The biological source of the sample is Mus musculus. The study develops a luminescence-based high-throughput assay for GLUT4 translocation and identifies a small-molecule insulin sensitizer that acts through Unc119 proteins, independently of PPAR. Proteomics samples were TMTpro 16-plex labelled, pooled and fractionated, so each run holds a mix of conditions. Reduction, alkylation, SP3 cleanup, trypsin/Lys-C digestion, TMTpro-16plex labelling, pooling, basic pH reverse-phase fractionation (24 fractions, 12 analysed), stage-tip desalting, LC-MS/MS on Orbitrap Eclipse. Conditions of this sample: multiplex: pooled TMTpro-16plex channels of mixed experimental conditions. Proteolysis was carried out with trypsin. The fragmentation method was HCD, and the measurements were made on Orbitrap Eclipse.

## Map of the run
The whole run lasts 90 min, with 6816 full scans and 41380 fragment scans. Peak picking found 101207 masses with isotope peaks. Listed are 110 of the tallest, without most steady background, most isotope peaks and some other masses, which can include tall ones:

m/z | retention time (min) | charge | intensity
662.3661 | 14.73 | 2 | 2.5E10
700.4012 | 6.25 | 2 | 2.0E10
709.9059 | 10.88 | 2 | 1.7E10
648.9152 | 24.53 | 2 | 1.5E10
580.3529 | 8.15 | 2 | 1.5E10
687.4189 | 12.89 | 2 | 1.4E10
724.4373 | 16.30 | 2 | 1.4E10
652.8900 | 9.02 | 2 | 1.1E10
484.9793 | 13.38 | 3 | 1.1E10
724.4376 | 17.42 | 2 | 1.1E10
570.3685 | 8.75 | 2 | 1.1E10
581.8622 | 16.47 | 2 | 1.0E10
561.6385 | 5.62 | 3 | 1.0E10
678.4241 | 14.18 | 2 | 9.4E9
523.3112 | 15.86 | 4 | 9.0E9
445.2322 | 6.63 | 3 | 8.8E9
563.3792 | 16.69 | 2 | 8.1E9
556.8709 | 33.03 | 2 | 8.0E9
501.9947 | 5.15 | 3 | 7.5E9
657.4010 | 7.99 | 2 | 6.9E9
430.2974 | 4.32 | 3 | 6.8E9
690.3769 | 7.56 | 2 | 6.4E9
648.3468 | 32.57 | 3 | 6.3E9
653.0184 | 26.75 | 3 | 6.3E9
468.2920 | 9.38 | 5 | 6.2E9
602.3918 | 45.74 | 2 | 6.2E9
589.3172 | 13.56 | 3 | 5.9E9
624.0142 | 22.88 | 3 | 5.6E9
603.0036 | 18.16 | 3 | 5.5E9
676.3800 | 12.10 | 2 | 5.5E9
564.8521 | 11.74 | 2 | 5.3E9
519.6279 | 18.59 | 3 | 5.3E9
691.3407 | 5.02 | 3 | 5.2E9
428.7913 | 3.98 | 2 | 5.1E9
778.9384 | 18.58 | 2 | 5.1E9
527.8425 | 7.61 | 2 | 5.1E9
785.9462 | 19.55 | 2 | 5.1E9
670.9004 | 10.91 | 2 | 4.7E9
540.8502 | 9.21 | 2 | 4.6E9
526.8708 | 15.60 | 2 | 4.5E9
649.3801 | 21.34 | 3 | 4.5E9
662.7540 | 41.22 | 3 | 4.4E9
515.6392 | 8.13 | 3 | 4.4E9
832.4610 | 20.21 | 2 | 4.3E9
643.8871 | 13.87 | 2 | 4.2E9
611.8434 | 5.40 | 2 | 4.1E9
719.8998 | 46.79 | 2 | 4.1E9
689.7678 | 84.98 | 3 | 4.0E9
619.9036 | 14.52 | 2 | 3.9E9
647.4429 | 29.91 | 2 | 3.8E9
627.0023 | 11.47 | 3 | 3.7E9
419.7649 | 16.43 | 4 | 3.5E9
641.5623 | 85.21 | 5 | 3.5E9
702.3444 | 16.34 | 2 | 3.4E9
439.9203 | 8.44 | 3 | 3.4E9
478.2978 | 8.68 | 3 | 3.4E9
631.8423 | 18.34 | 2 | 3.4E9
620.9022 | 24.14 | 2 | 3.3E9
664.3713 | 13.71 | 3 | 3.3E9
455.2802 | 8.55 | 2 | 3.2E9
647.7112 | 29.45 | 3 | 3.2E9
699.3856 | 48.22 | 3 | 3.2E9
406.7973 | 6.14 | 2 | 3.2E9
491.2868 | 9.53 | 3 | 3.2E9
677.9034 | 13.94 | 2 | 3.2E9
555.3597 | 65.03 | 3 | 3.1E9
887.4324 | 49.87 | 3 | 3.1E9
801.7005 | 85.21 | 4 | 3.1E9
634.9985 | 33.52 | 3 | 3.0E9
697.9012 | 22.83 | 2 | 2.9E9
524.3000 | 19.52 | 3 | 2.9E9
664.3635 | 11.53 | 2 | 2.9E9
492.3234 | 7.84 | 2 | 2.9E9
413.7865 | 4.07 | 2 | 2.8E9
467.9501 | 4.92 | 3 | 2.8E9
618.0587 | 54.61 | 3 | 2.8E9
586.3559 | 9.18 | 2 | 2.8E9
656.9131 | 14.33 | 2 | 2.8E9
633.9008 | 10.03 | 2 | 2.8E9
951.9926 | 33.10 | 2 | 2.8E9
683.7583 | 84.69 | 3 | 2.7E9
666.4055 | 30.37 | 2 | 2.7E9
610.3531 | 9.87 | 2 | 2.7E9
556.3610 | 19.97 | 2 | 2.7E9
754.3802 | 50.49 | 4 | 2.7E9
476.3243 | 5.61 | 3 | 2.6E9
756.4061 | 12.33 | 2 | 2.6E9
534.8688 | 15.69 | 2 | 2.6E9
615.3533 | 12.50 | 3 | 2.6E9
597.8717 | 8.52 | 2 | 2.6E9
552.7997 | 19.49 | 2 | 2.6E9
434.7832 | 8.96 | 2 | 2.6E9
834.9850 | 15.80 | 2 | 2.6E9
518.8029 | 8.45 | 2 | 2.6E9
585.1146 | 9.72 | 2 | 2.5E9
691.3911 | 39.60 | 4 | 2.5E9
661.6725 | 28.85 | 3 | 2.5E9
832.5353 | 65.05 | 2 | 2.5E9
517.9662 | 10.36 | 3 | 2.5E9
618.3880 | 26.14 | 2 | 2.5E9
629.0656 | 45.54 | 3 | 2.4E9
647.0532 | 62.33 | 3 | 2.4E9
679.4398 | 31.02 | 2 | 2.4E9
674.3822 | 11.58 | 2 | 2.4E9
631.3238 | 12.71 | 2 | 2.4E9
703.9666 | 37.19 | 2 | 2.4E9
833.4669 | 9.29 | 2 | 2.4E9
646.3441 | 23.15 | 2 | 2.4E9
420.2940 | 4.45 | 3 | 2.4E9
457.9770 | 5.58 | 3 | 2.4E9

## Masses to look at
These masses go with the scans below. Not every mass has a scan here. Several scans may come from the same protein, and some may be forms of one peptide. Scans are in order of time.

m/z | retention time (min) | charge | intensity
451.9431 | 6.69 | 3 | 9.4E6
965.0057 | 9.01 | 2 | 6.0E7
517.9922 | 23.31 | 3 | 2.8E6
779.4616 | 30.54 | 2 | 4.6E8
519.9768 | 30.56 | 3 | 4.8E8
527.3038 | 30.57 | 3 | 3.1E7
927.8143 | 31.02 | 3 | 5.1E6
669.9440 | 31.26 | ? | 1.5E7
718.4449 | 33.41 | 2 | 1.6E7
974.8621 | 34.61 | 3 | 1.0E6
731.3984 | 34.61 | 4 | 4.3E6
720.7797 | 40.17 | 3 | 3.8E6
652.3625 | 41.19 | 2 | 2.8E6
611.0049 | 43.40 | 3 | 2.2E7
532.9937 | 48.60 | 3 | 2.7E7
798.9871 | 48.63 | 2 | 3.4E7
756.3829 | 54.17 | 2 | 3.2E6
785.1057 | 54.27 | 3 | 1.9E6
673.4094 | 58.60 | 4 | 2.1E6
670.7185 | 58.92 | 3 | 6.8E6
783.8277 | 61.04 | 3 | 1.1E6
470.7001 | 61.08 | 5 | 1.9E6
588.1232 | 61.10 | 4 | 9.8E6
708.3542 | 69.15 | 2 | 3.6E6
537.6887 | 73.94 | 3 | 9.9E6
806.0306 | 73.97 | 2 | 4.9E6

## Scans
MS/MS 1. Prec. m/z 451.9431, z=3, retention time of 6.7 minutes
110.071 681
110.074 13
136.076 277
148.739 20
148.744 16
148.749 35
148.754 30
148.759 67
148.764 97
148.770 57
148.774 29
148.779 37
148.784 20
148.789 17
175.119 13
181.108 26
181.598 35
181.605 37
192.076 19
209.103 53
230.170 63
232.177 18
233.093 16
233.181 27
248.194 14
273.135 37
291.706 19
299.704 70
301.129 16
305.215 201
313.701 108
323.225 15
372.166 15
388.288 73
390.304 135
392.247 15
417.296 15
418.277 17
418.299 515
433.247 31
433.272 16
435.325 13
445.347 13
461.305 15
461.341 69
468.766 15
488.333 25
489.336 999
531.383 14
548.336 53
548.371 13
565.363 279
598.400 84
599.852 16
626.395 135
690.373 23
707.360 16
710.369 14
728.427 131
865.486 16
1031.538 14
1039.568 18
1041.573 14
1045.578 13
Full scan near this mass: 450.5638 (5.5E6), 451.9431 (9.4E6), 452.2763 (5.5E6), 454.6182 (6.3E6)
Fragment matches: none
First choice: no peptide assigned

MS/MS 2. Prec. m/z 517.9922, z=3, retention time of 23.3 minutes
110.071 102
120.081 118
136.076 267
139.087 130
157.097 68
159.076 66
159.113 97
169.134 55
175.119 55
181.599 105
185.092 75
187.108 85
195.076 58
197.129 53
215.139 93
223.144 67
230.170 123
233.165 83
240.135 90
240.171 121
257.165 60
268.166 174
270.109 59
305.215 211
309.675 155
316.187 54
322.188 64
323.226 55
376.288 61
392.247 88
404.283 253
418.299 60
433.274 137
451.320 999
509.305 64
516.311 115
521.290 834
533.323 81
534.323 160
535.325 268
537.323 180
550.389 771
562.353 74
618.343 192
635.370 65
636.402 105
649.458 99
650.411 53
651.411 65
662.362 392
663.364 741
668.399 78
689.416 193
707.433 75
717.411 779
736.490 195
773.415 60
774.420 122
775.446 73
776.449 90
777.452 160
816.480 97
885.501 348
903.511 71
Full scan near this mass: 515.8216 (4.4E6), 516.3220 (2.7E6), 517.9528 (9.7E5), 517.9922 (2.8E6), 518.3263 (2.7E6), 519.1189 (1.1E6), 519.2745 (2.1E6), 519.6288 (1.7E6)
Fragment matches: int VS-CO (159.113); int PV-CO (169.134); int VS (187.108); int PV (197.129); tag ion (305.215); b1 (392.247); y1 (451.320); b2 (521.290); y2 (550.389); b3 (618.343); y3 (649.458); a4 (689.416); b4 (717.411); y4 (736.490); b5 (816.480); b6-H2O (885.501); b6 (903.511)
First choice: (tmtpro)-SEPVVSVVK(tmtpro)
Match confidence: near certain, 99%
Lower-ranked matches: none close
Source protein: Cytoskeleton-associated protein 2 (Ckap2, Q3V1H1)

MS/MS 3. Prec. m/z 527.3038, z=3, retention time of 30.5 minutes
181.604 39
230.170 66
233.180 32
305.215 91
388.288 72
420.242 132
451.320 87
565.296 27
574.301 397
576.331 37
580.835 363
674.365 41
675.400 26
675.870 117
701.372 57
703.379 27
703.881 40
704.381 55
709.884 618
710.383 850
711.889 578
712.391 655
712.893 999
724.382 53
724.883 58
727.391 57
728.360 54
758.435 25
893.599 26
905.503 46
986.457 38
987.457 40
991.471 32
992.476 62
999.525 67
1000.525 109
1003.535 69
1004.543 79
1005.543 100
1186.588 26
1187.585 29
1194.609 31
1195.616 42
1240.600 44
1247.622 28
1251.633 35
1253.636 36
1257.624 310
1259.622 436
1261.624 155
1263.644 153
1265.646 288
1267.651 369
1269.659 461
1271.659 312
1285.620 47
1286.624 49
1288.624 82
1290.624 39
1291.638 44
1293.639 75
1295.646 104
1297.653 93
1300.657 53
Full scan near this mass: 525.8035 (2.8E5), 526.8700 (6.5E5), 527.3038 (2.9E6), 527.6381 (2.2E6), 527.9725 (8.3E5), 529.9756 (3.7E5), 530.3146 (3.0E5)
Fragment matches: none
First choice: no peptide assigned

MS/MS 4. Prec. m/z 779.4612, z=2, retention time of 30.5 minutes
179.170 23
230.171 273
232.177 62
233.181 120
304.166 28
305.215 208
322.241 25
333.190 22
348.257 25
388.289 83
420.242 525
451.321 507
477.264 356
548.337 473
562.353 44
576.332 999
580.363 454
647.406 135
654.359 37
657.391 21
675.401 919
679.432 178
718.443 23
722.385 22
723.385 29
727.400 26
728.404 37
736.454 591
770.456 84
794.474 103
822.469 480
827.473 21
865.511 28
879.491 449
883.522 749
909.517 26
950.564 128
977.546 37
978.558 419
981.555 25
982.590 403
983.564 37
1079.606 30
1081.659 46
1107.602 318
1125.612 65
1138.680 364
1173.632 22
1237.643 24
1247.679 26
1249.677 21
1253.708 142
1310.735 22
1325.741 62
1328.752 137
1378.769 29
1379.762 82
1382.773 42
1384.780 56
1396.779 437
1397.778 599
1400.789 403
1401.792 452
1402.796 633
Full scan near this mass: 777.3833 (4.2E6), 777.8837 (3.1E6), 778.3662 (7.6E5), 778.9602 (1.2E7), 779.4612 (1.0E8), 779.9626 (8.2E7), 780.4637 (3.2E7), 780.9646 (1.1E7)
Fragment matches: int VFG (304.166); tag ion (305.215); b1 (420.242); y1 (451.321); b2 (477.264); a3 (548.337); y2-H2O (562.353); b3 (576.332); y2 (580.363); a4 (647.406); b4-H2O (657.391); b4 (675.401); y3 (679.432); y4-H2O (718.443); y4 (736.454); parent-H2O++ (770.456); a5 (794.474); b5 (822.469); y5-H2O (865.511); b6 (879.491); y5 (883.522); a7 (950.564); b7 (978.558); y6 (982.590); a8 (1079.606); y7 (1081.659); b8 (1107.602); y8 (1138.680)
First choice: (tmtpro)-DGVVFGVEK(tmtpro)
Match confidence: near certain, 99%
Lower-ranked matches: none close
Source protein: Proteasome subunit alpha type-3 (Psma3, O70435)

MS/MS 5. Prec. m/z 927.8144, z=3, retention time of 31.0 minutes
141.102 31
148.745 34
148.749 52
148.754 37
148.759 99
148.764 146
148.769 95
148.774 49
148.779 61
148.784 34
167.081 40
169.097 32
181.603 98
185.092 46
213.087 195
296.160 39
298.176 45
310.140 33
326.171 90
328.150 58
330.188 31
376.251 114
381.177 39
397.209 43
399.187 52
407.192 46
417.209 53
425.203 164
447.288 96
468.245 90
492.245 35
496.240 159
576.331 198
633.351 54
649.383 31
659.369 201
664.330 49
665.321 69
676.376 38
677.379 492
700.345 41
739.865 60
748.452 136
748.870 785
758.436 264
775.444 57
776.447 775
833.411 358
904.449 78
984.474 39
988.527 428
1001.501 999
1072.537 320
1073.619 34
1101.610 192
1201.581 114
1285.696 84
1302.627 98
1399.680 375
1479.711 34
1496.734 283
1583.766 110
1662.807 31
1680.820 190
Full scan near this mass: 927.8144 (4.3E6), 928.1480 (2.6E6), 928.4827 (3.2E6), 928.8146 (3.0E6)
Fragment matches: int AP-CO (141.102); int PS-H2O (167.081); int AP (169.097); int PS (185.092); int PD (213.087); int PPT (296.160); int TVP (298.176); int PTE-H2O (310.140); int PDL (326.171); int PTE (328.150); b1 (376.251); int PTEA (399.187); y8++ (417.209); int PPTE (425.203); b2 (447.288); y10-H2O++ (492.245); int PPTEA (496.240); b3 (576.331); a4 (649.383); b4-H2O (659.369); y6 (665.321); b4 (677.379); y14++ (700.345); y15-H2O++ (739.865); a5 (748.452); y15++ (748.870); b5-H2O (758.436); b5 (776.447); y8 (833.411); y9 (904.449); y10-NH3 (984.474); b7 (988.527); y10 (1001.501); y11 (1072.537); a8 (1073.619); b8 (1101.610); y12 (1201.581); b10 (1285.696); y13 (1302.627); y14 (1399.680); y15-NH3 (1479.711); y15 (1496.734); y16 (1583.766); y17-H2O (1662.807); y17 (1680.820)
First choice: (tmtpro)-AAETVPDLPSPPTEAPAPASNTSTR
Match confidence: near certain, 99%
Lower-ranked matches: none close
Source protein: TOM1-like protein 2 (Tom1l2, Q5SRX1)

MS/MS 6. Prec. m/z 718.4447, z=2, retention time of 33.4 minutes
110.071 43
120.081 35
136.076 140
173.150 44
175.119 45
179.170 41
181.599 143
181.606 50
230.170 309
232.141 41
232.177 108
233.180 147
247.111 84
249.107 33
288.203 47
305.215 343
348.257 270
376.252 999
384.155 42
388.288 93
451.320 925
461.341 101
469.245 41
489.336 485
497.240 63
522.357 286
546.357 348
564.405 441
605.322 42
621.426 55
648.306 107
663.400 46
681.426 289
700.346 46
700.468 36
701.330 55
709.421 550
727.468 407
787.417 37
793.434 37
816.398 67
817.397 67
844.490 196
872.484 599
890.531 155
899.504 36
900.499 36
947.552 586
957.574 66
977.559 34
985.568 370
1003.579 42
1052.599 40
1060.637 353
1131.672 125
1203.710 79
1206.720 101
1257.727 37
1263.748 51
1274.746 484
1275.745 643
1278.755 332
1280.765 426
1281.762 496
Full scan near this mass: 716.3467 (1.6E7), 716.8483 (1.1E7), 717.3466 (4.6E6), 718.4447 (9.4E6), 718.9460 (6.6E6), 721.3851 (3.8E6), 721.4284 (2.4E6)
Fragment matches: imm. Y (136.076); tag ion (305.215); a1 (348.257); b1 (376.252); int GYY (384.155); y1 (451.320); a2 (461.341); b2 (489.336); int IGYY (497.240); b3 (546.357); y2 (564.405); a4 (681.426); b4 (709.421); y3 (727.468); a5 (844.490); b5 (872.484); y4 (890.531); y5 (947.552); a6 (957.574); b6 (985.568); y6 (1060.637)
First choice: (tmtpro)-AIGYYLK(tmtpro)
Match confidence: near certain, 99%
Lower-ranked matches: none close
Source protein: Glutaminase kidney isoform, mitochondrial (Gls, D3Z7P3) (or a close relative)

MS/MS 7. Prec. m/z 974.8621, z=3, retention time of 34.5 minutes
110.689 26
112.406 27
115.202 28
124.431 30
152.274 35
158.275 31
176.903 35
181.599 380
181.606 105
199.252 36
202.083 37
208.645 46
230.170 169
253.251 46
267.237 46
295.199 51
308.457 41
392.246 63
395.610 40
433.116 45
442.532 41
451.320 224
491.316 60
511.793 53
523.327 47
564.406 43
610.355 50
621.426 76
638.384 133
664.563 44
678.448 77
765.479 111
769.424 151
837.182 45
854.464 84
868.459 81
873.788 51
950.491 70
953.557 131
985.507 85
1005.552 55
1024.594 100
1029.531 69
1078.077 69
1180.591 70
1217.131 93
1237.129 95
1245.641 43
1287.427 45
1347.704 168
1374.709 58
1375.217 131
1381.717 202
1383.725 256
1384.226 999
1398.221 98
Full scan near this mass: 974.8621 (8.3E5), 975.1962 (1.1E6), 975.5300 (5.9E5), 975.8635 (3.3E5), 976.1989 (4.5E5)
Fragment matches: int SGG (202.083); b1 (392.246); y1 (451.320); b2 (491.316); b6++ (511.793); y2 (564.406); y3 (621.426); b3 (638.384); y4 (678.448); y5 (765.479); b4 (769.424); b14++ (868.459); y7 (953.557); b16++ (985.507); b6-NH3 (1005.552); y8 (1024.594)
First choice: (tmtpro)-SVFMPRPQAVGSSSYASTSGGLK(tmtpro)
Match confidence: near certain, 99%
Lower-ranked matches: none close
Source protein: BRISC complex subunit Abraxas 2 (Abraxas2, Q3TCJ1)

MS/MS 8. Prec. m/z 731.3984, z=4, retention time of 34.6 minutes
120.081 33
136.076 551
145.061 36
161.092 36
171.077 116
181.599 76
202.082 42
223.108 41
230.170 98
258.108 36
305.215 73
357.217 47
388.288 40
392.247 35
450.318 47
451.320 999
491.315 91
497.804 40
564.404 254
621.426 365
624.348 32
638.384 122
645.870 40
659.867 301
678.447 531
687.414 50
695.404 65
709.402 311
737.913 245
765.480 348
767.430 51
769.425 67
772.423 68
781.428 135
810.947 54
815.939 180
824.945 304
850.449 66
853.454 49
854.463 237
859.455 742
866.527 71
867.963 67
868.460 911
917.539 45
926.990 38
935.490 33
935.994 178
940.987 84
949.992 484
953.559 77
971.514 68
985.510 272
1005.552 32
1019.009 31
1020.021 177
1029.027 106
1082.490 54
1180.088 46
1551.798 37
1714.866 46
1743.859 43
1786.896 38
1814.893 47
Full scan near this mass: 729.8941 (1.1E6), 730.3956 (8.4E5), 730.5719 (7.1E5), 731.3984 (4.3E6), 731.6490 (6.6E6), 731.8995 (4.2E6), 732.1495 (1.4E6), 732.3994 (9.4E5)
Same neutral mass as scan 7, in a different charge state and at about the same time. The peaks in common include scan 7's b14++, b16++, y1, y2, y3, y4, y5 and y7.
Fragment matches: imm. F (120.081); imm. Y (136.076); int GS (145.061); int SGG (202.082); tag ion (305.215); b1 (392.247); y1 (451.320); b2 (491.315); y2 (564.404); y3 (621.426); b8++ (624.348); b3 (638.384); b9++ (659.867); y4 (678.447); b10++ (709.402); b11++ (737.913); y5 (765.480); b4 (769.425); b12-H2O++ (772.423); b12++ (781.428); b13-H2O++ (815.939); b13++ (824.945); b14-H2O++ (859.455); y6 (866.527); b14++ (868.460); b15-H2O++ (940.987); b15++ (949.992); y7 (953.559); b16++ (985.510); b6-NH3 (1005.552); b17-H2O++ (1020.021); b17++ (1029.027); b21++ (1180.088)
First choice: (tmtpro)-SVFMPRPQAVGSSSYASTSGGLK(tmtpro)
Match confidence: near certain, 99%
Lower-ranked matches: none close
Source protein: BRISC complex subunit Abraxas 2 (Abraxas2, Q3TCJ1)

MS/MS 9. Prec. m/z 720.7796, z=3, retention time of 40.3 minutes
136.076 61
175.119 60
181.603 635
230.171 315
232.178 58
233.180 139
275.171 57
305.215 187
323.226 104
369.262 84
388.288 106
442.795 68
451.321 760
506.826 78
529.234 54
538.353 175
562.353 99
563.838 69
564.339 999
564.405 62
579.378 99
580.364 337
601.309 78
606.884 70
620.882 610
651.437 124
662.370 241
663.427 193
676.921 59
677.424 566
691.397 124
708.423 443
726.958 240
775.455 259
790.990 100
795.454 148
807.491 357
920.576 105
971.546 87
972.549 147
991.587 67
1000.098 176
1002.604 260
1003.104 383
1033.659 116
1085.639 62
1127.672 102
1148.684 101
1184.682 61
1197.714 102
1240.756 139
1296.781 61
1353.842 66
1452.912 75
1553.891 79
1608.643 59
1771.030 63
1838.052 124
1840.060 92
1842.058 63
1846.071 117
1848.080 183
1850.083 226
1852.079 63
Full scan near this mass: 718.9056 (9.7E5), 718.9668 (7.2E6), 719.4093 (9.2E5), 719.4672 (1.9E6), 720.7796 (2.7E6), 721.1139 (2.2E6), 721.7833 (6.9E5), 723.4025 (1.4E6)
Fragment matches: tag ion (305.215); b1++ (369.262); b2++ (442.795); y1 (451.321); b3++ (506.826); y2-H2O (562.353); b4++ (564.339); y2 (580.364); b5++ (620.882); b6++ (677.424); y3-NH3 (691.397); y3 (708.423); b7++ (726.958); b8++ (790.990); y4 (807.491); y5 (920.576); y6 (1033.659); b4 (1127.672); y7 (1148.684); b5 (1240.756); b6 (1353.842); b7 (1452.912)
First choice: (tmtpro)-K(tmtpro)FQDLLVQEK(tmtpro)
Match confidence: near certain, 99%
Lower-ranked matches: none close
Source protein: Serine/threonine-protein kinase Chk2 (Chek2, Q9Z265)

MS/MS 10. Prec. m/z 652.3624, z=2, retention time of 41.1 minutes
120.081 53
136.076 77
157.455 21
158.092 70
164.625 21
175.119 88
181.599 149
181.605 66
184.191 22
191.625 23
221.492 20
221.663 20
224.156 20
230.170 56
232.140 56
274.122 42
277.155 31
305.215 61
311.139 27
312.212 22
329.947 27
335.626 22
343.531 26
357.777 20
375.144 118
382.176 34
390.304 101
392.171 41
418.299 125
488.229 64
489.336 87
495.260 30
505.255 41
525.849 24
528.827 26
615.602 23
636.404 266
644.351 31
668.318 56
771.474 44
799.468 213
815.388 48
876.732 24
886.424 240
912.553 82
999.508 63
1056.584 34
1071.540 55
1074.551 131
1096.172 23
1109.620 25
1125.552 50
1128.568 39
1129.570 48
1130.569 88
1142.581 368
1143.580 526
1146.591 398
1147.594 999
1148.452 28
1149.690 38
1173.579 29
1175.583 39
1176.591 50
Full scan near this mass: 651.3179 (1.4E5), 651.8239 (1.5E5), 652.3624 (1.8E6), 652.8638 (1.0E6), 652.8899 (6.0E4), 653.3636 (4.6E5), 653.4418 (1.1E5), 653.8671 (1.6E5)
Fragment matches: imm. F (120.081); imm. Y (136.076); y1-NH3 (158.092); y1 (175.119); y2 (232.140); tag ion (305.215); y3-NH3 (375.144); int AFY (382.176); a1 (390.304); y3 (392.171); b1 (418.299); y4-NH3 (488.229); b2 (489.336); int AFYL (495.260); y4 (505.255); b3 (636.404); y5 (668.318); a4 (771.474); b4 (799.468); y6 (815.388); y7 (886.424); b5 (912.553)
First choice: (tmtpro)-LAFYLC(cam)GR
Match confidence: near certain, 99%
Lower-ranked matches: none close
Source protein: ARF GTPase-activating protein GIT1 (Git1, Q68FF6) (or a close relative)

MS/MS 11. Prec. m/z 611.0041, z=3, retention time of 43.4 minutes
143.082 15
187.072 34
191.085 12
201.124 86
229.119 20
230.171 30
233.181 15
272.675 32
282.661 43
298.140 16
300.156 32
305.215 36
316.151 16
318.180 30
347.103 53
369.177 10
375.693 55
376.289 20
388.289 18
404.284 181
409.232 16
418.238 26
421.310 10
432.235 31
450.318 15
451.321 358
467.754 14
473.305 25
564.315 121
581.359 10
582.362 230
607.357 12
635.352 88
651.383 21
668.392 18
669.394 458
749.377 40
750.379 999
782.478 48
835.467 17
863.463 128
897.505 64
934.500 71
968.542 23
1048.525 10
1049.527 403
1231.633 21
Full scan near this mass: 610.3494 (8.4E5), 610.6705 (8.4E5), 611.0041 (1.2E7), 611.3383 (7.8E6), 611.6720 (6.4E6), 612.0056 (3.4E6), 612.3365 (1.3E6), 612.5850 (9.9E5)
Fragment matches: int AD (187.072); int IS (201.124); int DI (229.119); int DIS-H2O (298.140); int ADI (300.156); tag ion (305.215); int DIS (316.151); int C(cam)AD (347.103); a1 (376.289); b1 (404.284); y1 (451.321); b2 (564.315); y2 (582.362); a3 (607.357); b3 (635.352); y3-H2O (651.383); y3 (669.394); b4 (750.379); y4 (782.478); a5 (835.467); b5 (863.463); y5 (897.505); b6 (934.500); y6 (968.542); b7 (1049.527); b9-H2O (1231.633)
First choice: (tmtpro)-VC(cam)ADIADISMK(tmtpro)
Match confidence: near certain, 99%
Lower-ranked matches: none close
Source protein: mRNA cap guanine-N(7) methyltransferase (Rnmt, Q9D0L8)

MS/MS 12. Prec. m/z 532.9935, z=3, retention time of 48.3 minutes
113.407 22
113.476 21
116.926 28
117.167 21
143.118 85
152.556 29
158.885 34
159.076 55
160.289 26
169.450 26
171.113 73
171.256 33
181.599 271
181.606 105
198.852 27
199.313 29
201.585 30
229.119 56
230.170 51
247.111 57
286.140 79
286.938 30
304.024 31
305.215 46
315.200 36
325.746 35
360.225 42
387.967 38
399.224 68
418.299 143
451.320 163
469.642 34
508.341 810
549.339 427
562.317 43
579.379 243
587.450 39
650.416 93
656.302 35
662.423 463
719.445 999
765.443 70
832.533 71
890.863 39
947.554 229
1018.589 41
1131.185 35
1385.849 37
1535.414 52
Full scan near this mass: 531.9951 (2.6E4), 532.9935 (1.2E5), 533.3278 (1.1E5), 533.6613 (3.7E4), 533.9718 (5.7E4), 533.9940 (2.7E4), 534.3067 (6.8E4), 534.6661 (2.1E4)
Fragment matches: int LG-CO (143.118); int LG (171.113); int LD (229.119); int GLD (286.140); tag ion (305.215); int LGLD (399.224); b1 (418.299); y1 (451.320); y2 (508.341); b2 (549.339); y3 (579.379); y4 (650.416); b3 (662.423); b4 (719.445); y5 (765.443); b5 (832.533); b6 (947.554); b7 (1018.589)
First choice: (tmtpro)-LMLGLDAAGK(tmtpro)
Match confidence: near certain, 99%
Lower-ranked matches: none close
Source protein: ADP-ribosylation factor 6 (Arf6, P62331)

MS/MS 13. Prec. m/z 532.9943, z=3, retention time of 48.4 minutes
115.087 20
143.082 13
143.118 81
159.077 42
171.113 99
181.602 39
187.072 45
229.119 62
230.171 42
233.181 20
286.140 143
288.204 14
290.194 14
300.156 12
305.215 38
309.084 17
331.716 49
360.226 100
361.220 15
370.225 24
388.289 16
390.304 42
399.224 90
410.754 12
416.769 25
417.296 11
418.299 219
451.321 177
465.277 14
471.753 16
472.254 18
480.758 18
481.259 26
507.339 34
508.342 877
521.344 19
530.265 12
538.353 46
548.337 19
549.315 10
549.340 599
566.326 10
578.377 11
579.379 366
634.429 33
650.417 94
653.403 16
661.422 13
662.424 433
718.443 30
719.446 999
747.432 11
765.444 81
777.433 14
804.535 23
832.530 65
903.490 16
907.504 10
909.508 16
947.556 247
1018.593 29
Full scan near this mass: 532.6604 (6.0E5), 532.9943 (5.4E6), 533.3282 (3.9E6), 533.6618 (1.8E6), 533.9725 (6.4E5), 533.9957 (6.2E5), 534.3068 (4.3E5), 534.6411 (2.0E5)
Same precursor as scan 12 and at about the same time. The peaks in common include scan 12's b5, b6, b7, y1, y2, y3, y4 and y5.
Fragment matches: int AA-CO (115.087); int AA (143.082); int LG-CO (143.118); int DA-CO (159.077); int LG (171.113); int DA (187.072); int LD (229.119); int GLD (286.140); y3++ (290.194); int LDA (300.156); tag ion (305.215); a1 (390.304); int LGLD (399.224); b1 (418.299); y1 (451.321); y2 (508.342); a2 (521.344); b2 (549.340); y3 (579.379); a3 (634.429); y4 (650.417); b3 (662.424); b4 (719.446); y5-H2O (747.432); y5 (765.444); a5 (804.535); b5 (832.530); b6 (947.556); b7 (1018.593)
First choice: (tmtpro)-LMLGLDAAGK(tmtpro)
Match confidence: near certain, 99%
Lower-ranked matches: none close
Source protein: ADP-ribosylation factor 6 (Arf6, P62331)

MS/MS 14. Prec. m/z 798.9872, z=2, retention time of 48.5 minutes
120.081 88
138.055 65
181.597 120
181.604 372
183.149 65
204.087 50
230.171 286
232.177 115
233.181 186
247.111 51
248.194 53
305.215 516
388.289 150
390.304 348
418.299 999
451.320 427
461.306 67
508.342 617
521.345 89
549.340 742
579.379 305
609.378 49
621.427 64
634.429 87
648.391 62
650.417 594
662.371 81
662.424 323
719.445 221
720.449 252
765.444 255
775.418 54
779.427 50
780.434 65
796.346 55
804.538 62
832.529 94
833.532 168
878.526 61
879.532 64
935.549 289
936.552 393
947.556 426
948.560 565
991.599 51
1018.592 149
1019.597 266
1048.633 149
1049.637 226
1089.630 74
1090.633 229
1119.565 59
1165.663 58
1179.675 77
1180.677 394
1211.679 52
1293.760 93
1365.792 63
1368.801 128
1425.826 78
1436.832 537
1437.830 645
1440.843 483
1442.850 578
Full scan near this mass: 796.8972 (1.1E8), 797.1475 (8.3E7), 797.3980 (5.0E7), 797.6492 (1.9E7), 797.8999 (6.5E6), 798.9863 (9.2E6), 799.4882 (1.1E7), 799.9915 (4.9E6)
The same neutral mass as scan 12, at another charge and at about the same time. Shared peaks include that scan's b5, b6, b7, y1, y2, y3, y4 and y5.
Fragment matches: tag ion (305.215); a1 (390.304); b1 (418.299); y1 (451.320); y2 (508.342); a2 (521.345); b2 (549.340); y3 (579.379); a3 (634.429); y4 (650.417); b3 (662.424); b4 (719.445); y5 (765.444); a5 (804.538); b5 (832.529); y6 (878.526); y6 isotope (879.532); y7 (935.549); b6 (947.556); b7 (1018.592); y8 (1048.633); b8 (1089.630); y9 (1179.675)
First choice: (tmtpro)-LMLGLDAAGK(tmtpro)
Match confidence: near certain, 99%
Lower-ranked matches: none close
Source protein: ADP-ribosylation factor 6 (Arf6, P62331)

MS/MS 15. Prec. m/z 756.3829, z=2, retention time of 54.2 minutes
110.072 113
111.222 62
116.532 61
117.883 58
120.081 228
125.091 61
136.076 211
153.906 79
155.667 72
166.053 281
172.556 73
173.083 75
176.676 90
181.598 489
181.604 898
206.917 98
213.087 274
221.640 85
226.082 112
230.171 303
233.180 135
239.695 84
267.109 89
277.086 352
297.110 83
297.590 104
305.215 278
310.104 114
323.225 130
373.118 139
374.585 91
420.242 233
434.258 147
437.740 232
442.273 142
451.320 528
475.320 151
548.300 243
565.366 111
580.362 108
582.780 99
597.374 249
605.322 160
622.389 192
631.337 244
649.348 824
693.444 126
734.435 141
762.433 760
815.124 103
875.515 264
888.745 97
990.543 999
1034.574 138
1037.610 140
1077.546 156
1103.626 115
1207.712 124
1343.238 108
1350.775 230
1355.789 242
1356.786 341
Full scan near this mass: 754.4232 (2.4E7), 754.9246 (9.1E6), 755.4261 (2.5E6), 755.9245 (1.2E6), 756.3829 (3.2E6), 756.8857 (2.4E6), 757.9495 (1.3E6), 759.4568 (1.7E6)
Fragment matches: none
First choice: none found

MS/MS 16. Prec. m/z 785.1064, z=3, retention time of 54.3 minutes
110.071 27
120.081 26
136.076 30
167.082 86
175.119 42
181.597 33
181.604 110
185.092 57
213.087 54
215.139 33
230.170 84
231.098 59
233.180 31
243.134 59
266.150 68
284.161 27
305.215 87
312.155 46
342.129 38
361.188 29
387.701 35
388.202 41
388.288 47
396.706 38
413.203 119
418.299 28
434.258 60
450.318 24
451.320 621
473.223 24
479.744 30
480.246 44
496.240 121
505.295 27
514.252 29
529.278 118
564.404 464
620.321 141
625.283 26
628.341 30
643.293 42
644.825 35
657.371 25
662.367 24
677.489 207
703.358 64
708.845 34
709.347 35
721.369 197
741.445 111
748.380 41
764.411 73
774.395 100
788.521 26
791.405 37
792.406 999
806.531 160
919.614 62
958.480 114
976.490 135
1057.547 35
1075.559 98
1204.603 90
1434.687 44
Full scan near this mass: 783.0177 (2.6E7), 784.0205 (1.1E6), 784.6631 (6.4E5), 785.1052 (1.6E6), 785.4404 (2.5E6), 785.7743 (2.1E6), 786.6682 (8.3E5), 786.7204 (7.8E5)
Fragment matches: int PS-H2O (167.082); int PS (185.092); int ET-H2O (213.087); int EI-CO (215.139); int ET (231.098); int EI (243.134); int PSV-H2O (266.150); int PSV (284.161); tag ion (305.215); int PSVE (413.203); b1 (434.258); y1 (451.320); int ETEI (473.223); b2 (505.295); int PSVET (514.252); y2 (564.404); b3 (620.321); int PSVETE (643.293); y3 (677.489); b4-H2O (703.358); b4 (721.369); a5 (764.411); b5-H2O (774.395); y4-H2O (788.521); b5 (792.406); y4 (806.531); y5 (919.614); b7-H2O (958.480); b7 (976.490); b8-H2O (1057.547); b8 (1075.559); b9 (1204.603); b11 (1434.687)
First choice: (tmtpro)-EADTAPSVETEIEILK(tmtpro)
Match confidence: near certain, 99%
Lower-ranked matches: none close
Source protein: Serine/threonine-protein kinase Chk2 (Chek2, Q9Z265)

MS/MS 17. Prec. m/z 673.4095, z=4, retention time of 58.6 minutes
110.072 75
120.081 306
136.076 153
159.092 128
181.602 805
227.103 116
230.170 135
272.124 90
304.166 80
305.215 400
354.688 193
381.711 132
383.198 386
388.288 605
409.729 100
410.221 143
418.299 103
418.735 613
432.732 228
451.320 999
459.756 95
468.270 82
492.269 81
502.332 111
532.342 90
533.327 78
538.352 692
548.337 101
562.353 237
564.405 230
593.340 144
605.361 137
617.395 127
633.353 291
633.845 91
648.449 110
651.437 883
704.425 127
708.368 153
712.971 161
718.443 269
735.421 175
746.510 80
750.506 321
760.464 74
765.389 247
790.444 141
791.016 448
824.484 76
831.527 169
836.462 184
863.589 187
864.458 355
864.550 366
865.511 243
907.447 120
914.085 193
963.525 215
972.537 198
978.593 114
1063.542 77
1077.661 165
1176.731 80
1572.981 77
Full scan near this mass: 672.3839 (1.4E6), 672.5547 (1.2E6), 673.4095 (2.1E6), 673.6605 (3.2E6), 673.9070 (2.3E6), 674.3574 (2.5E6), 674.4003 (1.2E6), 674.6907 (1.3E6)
Fragment matches: imm. F (120.081); int DGV (272.124); int VFG (304.166); tag ion (305.215); b3++ (354.688); b4++ (383.198); b5++ (432.732); y1 (451.320); y2 (538.352); int K(tmtpro)D (548.337); int EK(tmtpro) (562.353); b2 (593.340); int K(tmtpro)DG (605.361); b9++ (633.845); y6++ (648.449); y3 (651.437); int K(tmtpro)DGV (704.425); b3 (708.368); y7++ (712.971); int GVEK(tmtpro) (718.443); y4 (750.506); b4 (765.389); y9++ (791.016); a5 (836.462); y5 (863.589); b5 (864.458); y10++ (864.550); y11++ (914.085); b6 (963.525)
First choice: C(cam)K(tmtpro)DGVVFGVEK(tmtpro)LVLSK(tmtpro)
Match confidence: near certain, 99%
Lower-ranked matches: none close
Source protein: Proteasome subunit alpha type-3 (Psma3, O70435)

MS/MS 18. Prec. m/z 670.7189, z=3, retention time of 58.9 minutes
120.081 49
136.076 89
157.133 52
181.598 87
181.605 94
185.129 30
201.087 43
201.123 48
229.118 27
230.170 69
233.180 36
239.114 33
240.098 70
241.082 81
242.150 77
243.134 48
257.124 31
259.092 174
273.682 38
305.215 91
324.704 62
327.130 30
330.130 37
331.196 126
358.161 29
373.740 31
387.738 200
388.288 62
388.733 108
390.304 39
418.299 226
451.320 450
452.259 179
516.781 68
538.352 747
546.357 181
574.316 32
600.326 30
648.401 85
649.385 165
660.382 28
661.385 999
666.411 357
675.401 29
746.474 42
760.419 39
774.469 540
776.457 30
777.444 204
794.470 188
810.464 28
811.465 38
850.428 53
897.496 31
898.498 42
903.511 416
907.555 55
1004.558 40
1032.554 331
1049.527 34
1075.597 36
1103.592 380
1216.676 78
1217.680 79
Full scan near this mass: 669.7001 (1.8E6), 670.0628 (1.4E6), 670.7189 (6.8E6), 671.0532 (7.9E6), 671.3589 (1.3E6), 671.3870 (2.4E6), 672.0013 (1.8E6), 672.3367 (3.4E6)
Fragment matches: int AL-CO (157.133); int AL (185.129); int EA (201.087); int DL-CO (201.123); int DL (229.118); int EE-H2O (241.082); int LQ (242.150); int LE (243.134); int QQ (257.124); int EE (259.092); tag ion (305.215); y3-H2O++ (324.704); int EEA (330.130); int DLE (358.161); y4-H2O++ (388.733); a1 (390.304); b1 (418.299); y1 (451.320); y2 (538.352); b2 (546.357); y3-H2O (648.401); y3-NH3 (649.385); b3 (661.385); y3 (666.411); a4 (746.474); b4 (774.469); y4-H2O (776.457); y4-NH3 (777.444); y4 (794.470); b5 (903.511); y5 (907.555); a6 (1004.558); b6 (1032.554); a7 (1075.597); b7 (1103.592); b8 (1216.676); b8 isotope (1217.680)
First choice: (tmtpro)-LQDLEEALQQSK(tmtpro)
Match confidence: near certain, 99%
Lower-ranked matches: none close

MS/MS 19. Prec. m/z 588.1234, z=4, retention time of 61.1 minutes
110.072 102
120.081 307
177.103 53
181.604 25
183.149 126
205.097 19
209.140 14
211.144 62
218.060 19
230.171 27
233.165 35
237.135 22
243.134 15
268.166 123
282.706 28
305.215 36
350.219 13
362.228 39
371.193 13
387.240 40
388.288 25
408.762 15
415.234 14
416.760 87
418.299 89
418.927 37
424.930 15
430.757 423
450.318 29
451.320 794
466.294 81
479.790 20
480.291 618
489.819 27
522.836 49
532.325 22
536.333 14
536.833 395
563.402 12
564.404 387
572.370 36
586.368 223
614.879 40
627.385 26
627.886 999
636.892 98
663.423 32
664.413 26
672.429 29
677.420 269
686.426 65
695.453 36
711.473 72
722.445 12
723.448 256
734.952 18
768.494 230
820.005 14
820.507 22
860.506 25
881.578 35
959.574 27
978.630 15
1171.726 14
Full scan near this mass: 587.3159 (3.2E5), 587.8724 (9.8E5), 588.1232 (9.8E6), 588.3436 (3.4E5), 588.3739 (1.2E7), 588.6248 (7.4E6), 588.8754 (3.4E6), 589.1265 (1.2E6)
Fragment matches: imm. H (110.072); imm. F (120.081); int GF-CO (177.103); int PL-CO (183.149); int GF (205.097); int HV-CO (209.140); int PL (211.144); int HV (237.135); int PLG (268.166); y2++ (282.706); tag ion (305.215); int HVI (350.219); b4++ (362.228); int PLGF (415.234); b1 (418.299); b9+++ (424.930); b5++ (430.757); y1 (451.320); b6++ (480.291); y6++ (489.819); b7++ (536.833); y2 (564.404); b8++ (586.368); b9-H2O++ (627.886); b9++ (636.892); b10-H2O++ (677.420); b10++ (686.426); a4 (695.453); y3 (711.473); b4 (723.448); b11++ (734.952); y4 (768.494); b13++ (820.005); b13++ isotope (820.507); b5 (860.506); y5 (881.578); b6 (959.574); y6 (978.630); b8 (1171.726)
First choice: (tmtpro)-LPAHHVIVTVPLGFLK(tmtpro)
Match confidence: near certain, 99%
Lower-ranked matches: none close
Source protein: Peroxisomal N(1)-acetyl-spermine/spermidine oxidase (Paox, Q8C0L6)

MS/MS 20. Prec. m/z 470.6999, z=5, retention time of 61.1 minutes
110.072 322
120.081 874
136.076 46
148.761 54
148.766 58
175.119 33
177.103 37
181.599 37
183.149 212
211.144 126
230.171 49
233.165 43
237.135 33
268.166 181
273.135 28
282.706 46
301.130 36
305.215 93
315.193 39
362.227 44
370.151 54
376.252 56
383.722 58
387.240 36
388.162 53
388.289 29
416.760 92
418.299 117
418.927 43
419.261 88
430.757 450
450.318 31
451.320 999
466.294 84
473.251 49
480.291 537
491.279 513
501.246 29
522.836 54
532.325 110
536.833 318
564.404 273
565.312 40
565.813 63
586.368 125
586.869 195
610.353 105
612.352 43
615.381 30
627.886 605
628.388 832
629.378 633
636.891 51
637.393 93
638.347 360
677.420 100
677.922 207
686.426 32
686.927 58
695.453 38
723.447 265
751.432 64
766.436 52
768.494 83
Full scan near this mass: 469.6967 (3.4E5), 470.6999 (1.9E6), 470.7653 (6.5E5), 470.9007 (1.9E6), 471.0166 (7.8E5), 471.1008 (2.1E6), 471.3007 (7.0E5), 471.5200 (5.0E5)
Same neutral mass as scan 19, at another charge and at about the same time. Shared peaks include scan 19's b7++, b8++, b9++, b10++, y1, y2, y2++ and y4.
Fragment matches: imm. H (110.072); imm. F (120.081); int PL-CO (183.149); int PL (211.144); int HV (237.135); int PLG (268.166); y2++ (282.706); tag ion (305.215); b4++ (362.227); y15^5 (387.240); b1 (418.299); b5++ (430.757); y1 (451.320); b6++ (480.291); b7++ (536.833); y2 (564.404); b8++ (586.368); b9-H2O++ (627.886); b9-H2O++ isotope (628.388); b9++ (636.891); b10-H2O++ (677.420); b10++ (686.426); a4 (695.453); b4 (723.447); y4 (768.494)
First choice: (tmtpro)-LPAHHVIVTVPLGFLK(tmtpro)
Match confidence: near certain, 99%
Lower-ranked matches: none close
Source protein: Peroxisomal N(1)-acetyl-spermine/spermidine oxidase (Paox, Q8C0L6)

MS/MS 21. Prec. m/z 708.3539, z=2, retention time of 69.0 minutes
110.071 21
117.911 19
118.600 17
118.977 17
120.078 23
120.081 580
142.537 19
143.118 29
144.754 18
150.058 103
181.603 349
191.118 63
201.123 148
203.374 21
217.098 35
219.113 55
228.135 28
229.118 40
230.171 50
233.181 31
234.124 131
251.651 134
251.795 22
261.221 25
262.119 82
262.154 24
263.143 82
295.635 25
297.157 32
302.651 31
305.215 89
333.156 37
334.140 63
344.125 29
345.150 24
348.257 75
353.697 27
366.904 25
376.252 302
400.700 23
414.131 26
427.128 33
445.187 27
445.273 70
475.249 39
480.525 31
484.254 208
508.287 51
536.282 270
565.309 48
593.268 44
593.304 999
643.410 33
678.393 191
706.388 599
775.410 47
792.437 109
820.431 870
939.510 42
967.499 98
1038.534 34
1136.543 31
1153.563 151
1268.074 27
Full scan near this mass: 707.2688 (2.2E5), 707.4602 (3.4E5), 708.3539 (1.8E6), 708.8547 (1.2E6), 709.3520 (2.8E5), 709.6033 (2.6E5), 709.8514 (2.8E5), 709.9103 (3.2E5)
Fragment matches: none
First choice: not identified

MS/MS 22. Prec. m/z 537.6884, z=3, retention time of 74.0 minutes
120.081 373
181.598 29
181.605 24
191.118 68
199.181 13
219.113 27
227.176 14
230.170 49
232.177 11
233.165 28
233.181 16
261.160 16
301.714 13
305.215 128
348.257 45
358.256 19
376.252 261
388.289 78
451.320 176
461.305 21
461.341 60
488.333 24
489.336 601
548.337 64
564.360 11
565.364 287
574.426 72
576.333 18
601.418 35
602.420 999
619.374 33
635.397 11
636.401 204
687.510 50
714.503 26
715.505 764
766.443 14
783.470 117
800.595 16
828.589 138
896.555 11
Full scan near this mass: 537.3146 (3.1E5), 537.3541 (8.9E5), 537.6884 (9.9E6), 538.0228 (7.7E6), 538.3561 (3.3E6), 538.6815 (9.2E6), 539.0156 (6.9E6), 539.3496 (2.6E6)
Fragment matches: imm. F (120.081); int FA-CO (191.118); int II-CO (199.181); int FA (219.113); int II (227.176); int IF-CO (233.165); int IF (261.160); tag ion (305.215); a1 (348.257); b1 (376.252); y1 (451.320); a2 (461.341); b2 (489.336); y2-NH3 (548.337); y2 (565.364); a3 (574.426); b3 (602.420); y3-NH3 (619.374); y3 (636.401); a4 (687.510); b4 (715.505); y4-NH3 (766.443); y4 (783.470); a5 (800.595); b5 (828.589); y5 (896.555)
First choice: (tmtpro)-AIILIFANK(tmtpro)
Match confidence: very likely, 90%
Lower-ranked matches: (tmtpro)-ALLLIFANK(tmtpro) (long shot, 5%)
Source protein: ADP-ribosylation factor 6 (Arf6, P62331) (or a close relative)

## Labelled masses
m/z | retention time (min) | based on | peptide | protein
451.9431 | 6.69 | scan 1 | unlabelled | -
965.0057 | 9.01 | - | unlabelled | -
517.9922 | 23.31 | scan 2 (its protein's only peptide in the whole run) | (tmtpro)-SEPVVSVVK(tmtpro) | Ckap2 (rests on one peptide)
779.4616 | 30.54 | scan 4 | (tmtpro)-DGVVFGVEK(tmtpro) | Psma3
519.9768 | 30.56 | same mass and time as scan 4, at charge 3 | (tmtpro)-DGVVFGVEK(tmtpro) | Psma3
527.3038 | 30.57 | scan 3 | unlabelled | -
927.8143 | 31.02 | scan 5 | (tmtpro)-AAETVPDLPSPPTEAPAPASNTSTR | Tom1l2
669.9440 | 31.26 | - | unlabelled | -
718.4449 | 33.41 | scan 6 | (tmtpro)-AIGYYLK(tmtpro) | Gls (or a close relative)
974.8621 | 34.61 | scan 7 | (tmtpro)-SVFMPRPQAVGSSSYASTSGGLK(tmtpro) | Abraxas2
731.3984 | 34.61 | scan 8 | (tmtpro)-SVFMPRPQAVGSSSYASTSGGLK(tmtpro) | Abraxas2
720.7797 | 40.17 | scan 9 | (tmtpro)-K(tmtpro)FQDLLVQEK(tmtpro) | Chek2
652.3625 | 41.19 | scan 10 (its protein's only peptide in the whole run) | (tmtpro)-LAFYLC(cam)GR | Git1 (or a close relative) (rests on one peptide)
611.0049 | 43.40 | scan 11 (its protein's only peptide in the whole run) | (tmtpro)-VC(cam)ADIADISMK(tmtpro) | Rnmt (rests on one peptide)
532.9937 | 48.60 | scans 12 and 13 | (tmtpro)-LMLGLDAAGK(tmtpro) | Arf6
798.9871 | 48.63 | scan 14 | (tmtpro)-LMLGLDAAGK(tmtpro) | Arf6
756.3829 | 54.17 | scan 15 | unlabelled | -
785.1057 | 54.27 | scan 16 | (tmtpro)-EADTAPSVETEIEILK(tmtpro) | Chek2
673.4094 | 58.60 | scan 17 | C(cam)K(tmtpro)DGVVFGVEK(tmtpro)LVLSK(tmtpro) | Psma3
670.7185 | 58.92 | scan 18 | (tmtpro)-LQDLEEALQQSK(tmtpro) | -
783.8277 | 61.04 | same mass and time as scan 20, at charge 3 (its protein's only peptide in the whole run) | (tmtpro)-LPAHHVIVTVPLGFLK(tmtpro) | Paox (rests on one peptide)
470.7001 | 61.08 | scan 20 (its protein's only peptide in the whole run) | (tmtpro)-LPAHHVIVTVPLGFLK(tmtpro) | Paox (rests on one peptide)
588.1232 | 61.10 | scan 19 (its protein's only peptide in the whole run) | (tmtpro)-LPAHHVIVTVPLGFLK(tmtpro) | Paox (rests on one peptide)
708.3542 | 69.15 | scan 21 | unlabelled | -
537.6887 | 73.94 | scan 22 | (tmtpro)-AIILIFANK(tmtpro) | Arf6 (or a close relative)
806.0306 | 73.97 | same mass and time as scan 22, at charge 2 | (tmtpro)-AIILIFANK(tmtpro) | Arf6 (or a close relative)

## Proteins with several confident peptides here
- Scans 4 and 17: 2 peptides of Proteasome subunit alpha type-3 (Psma3, O70435). These scans cover residues 42-57 of its 255 residues.
- Scans 9 and 16: 2 peptides of Serine/threonine-protein kinase Chk2 (Chek2, Q9Z265). These scans cover residues 267-282 and 498-507 of its 546 residues.
- Scans 12, 13, 14 and 22: 2 peptides of ADP-ribosylation factor 6 (Arf6, P62331). These scans cover residues 17-26 and 115-123 of its 175 residues. 1 of the peptides could also come from a close relative.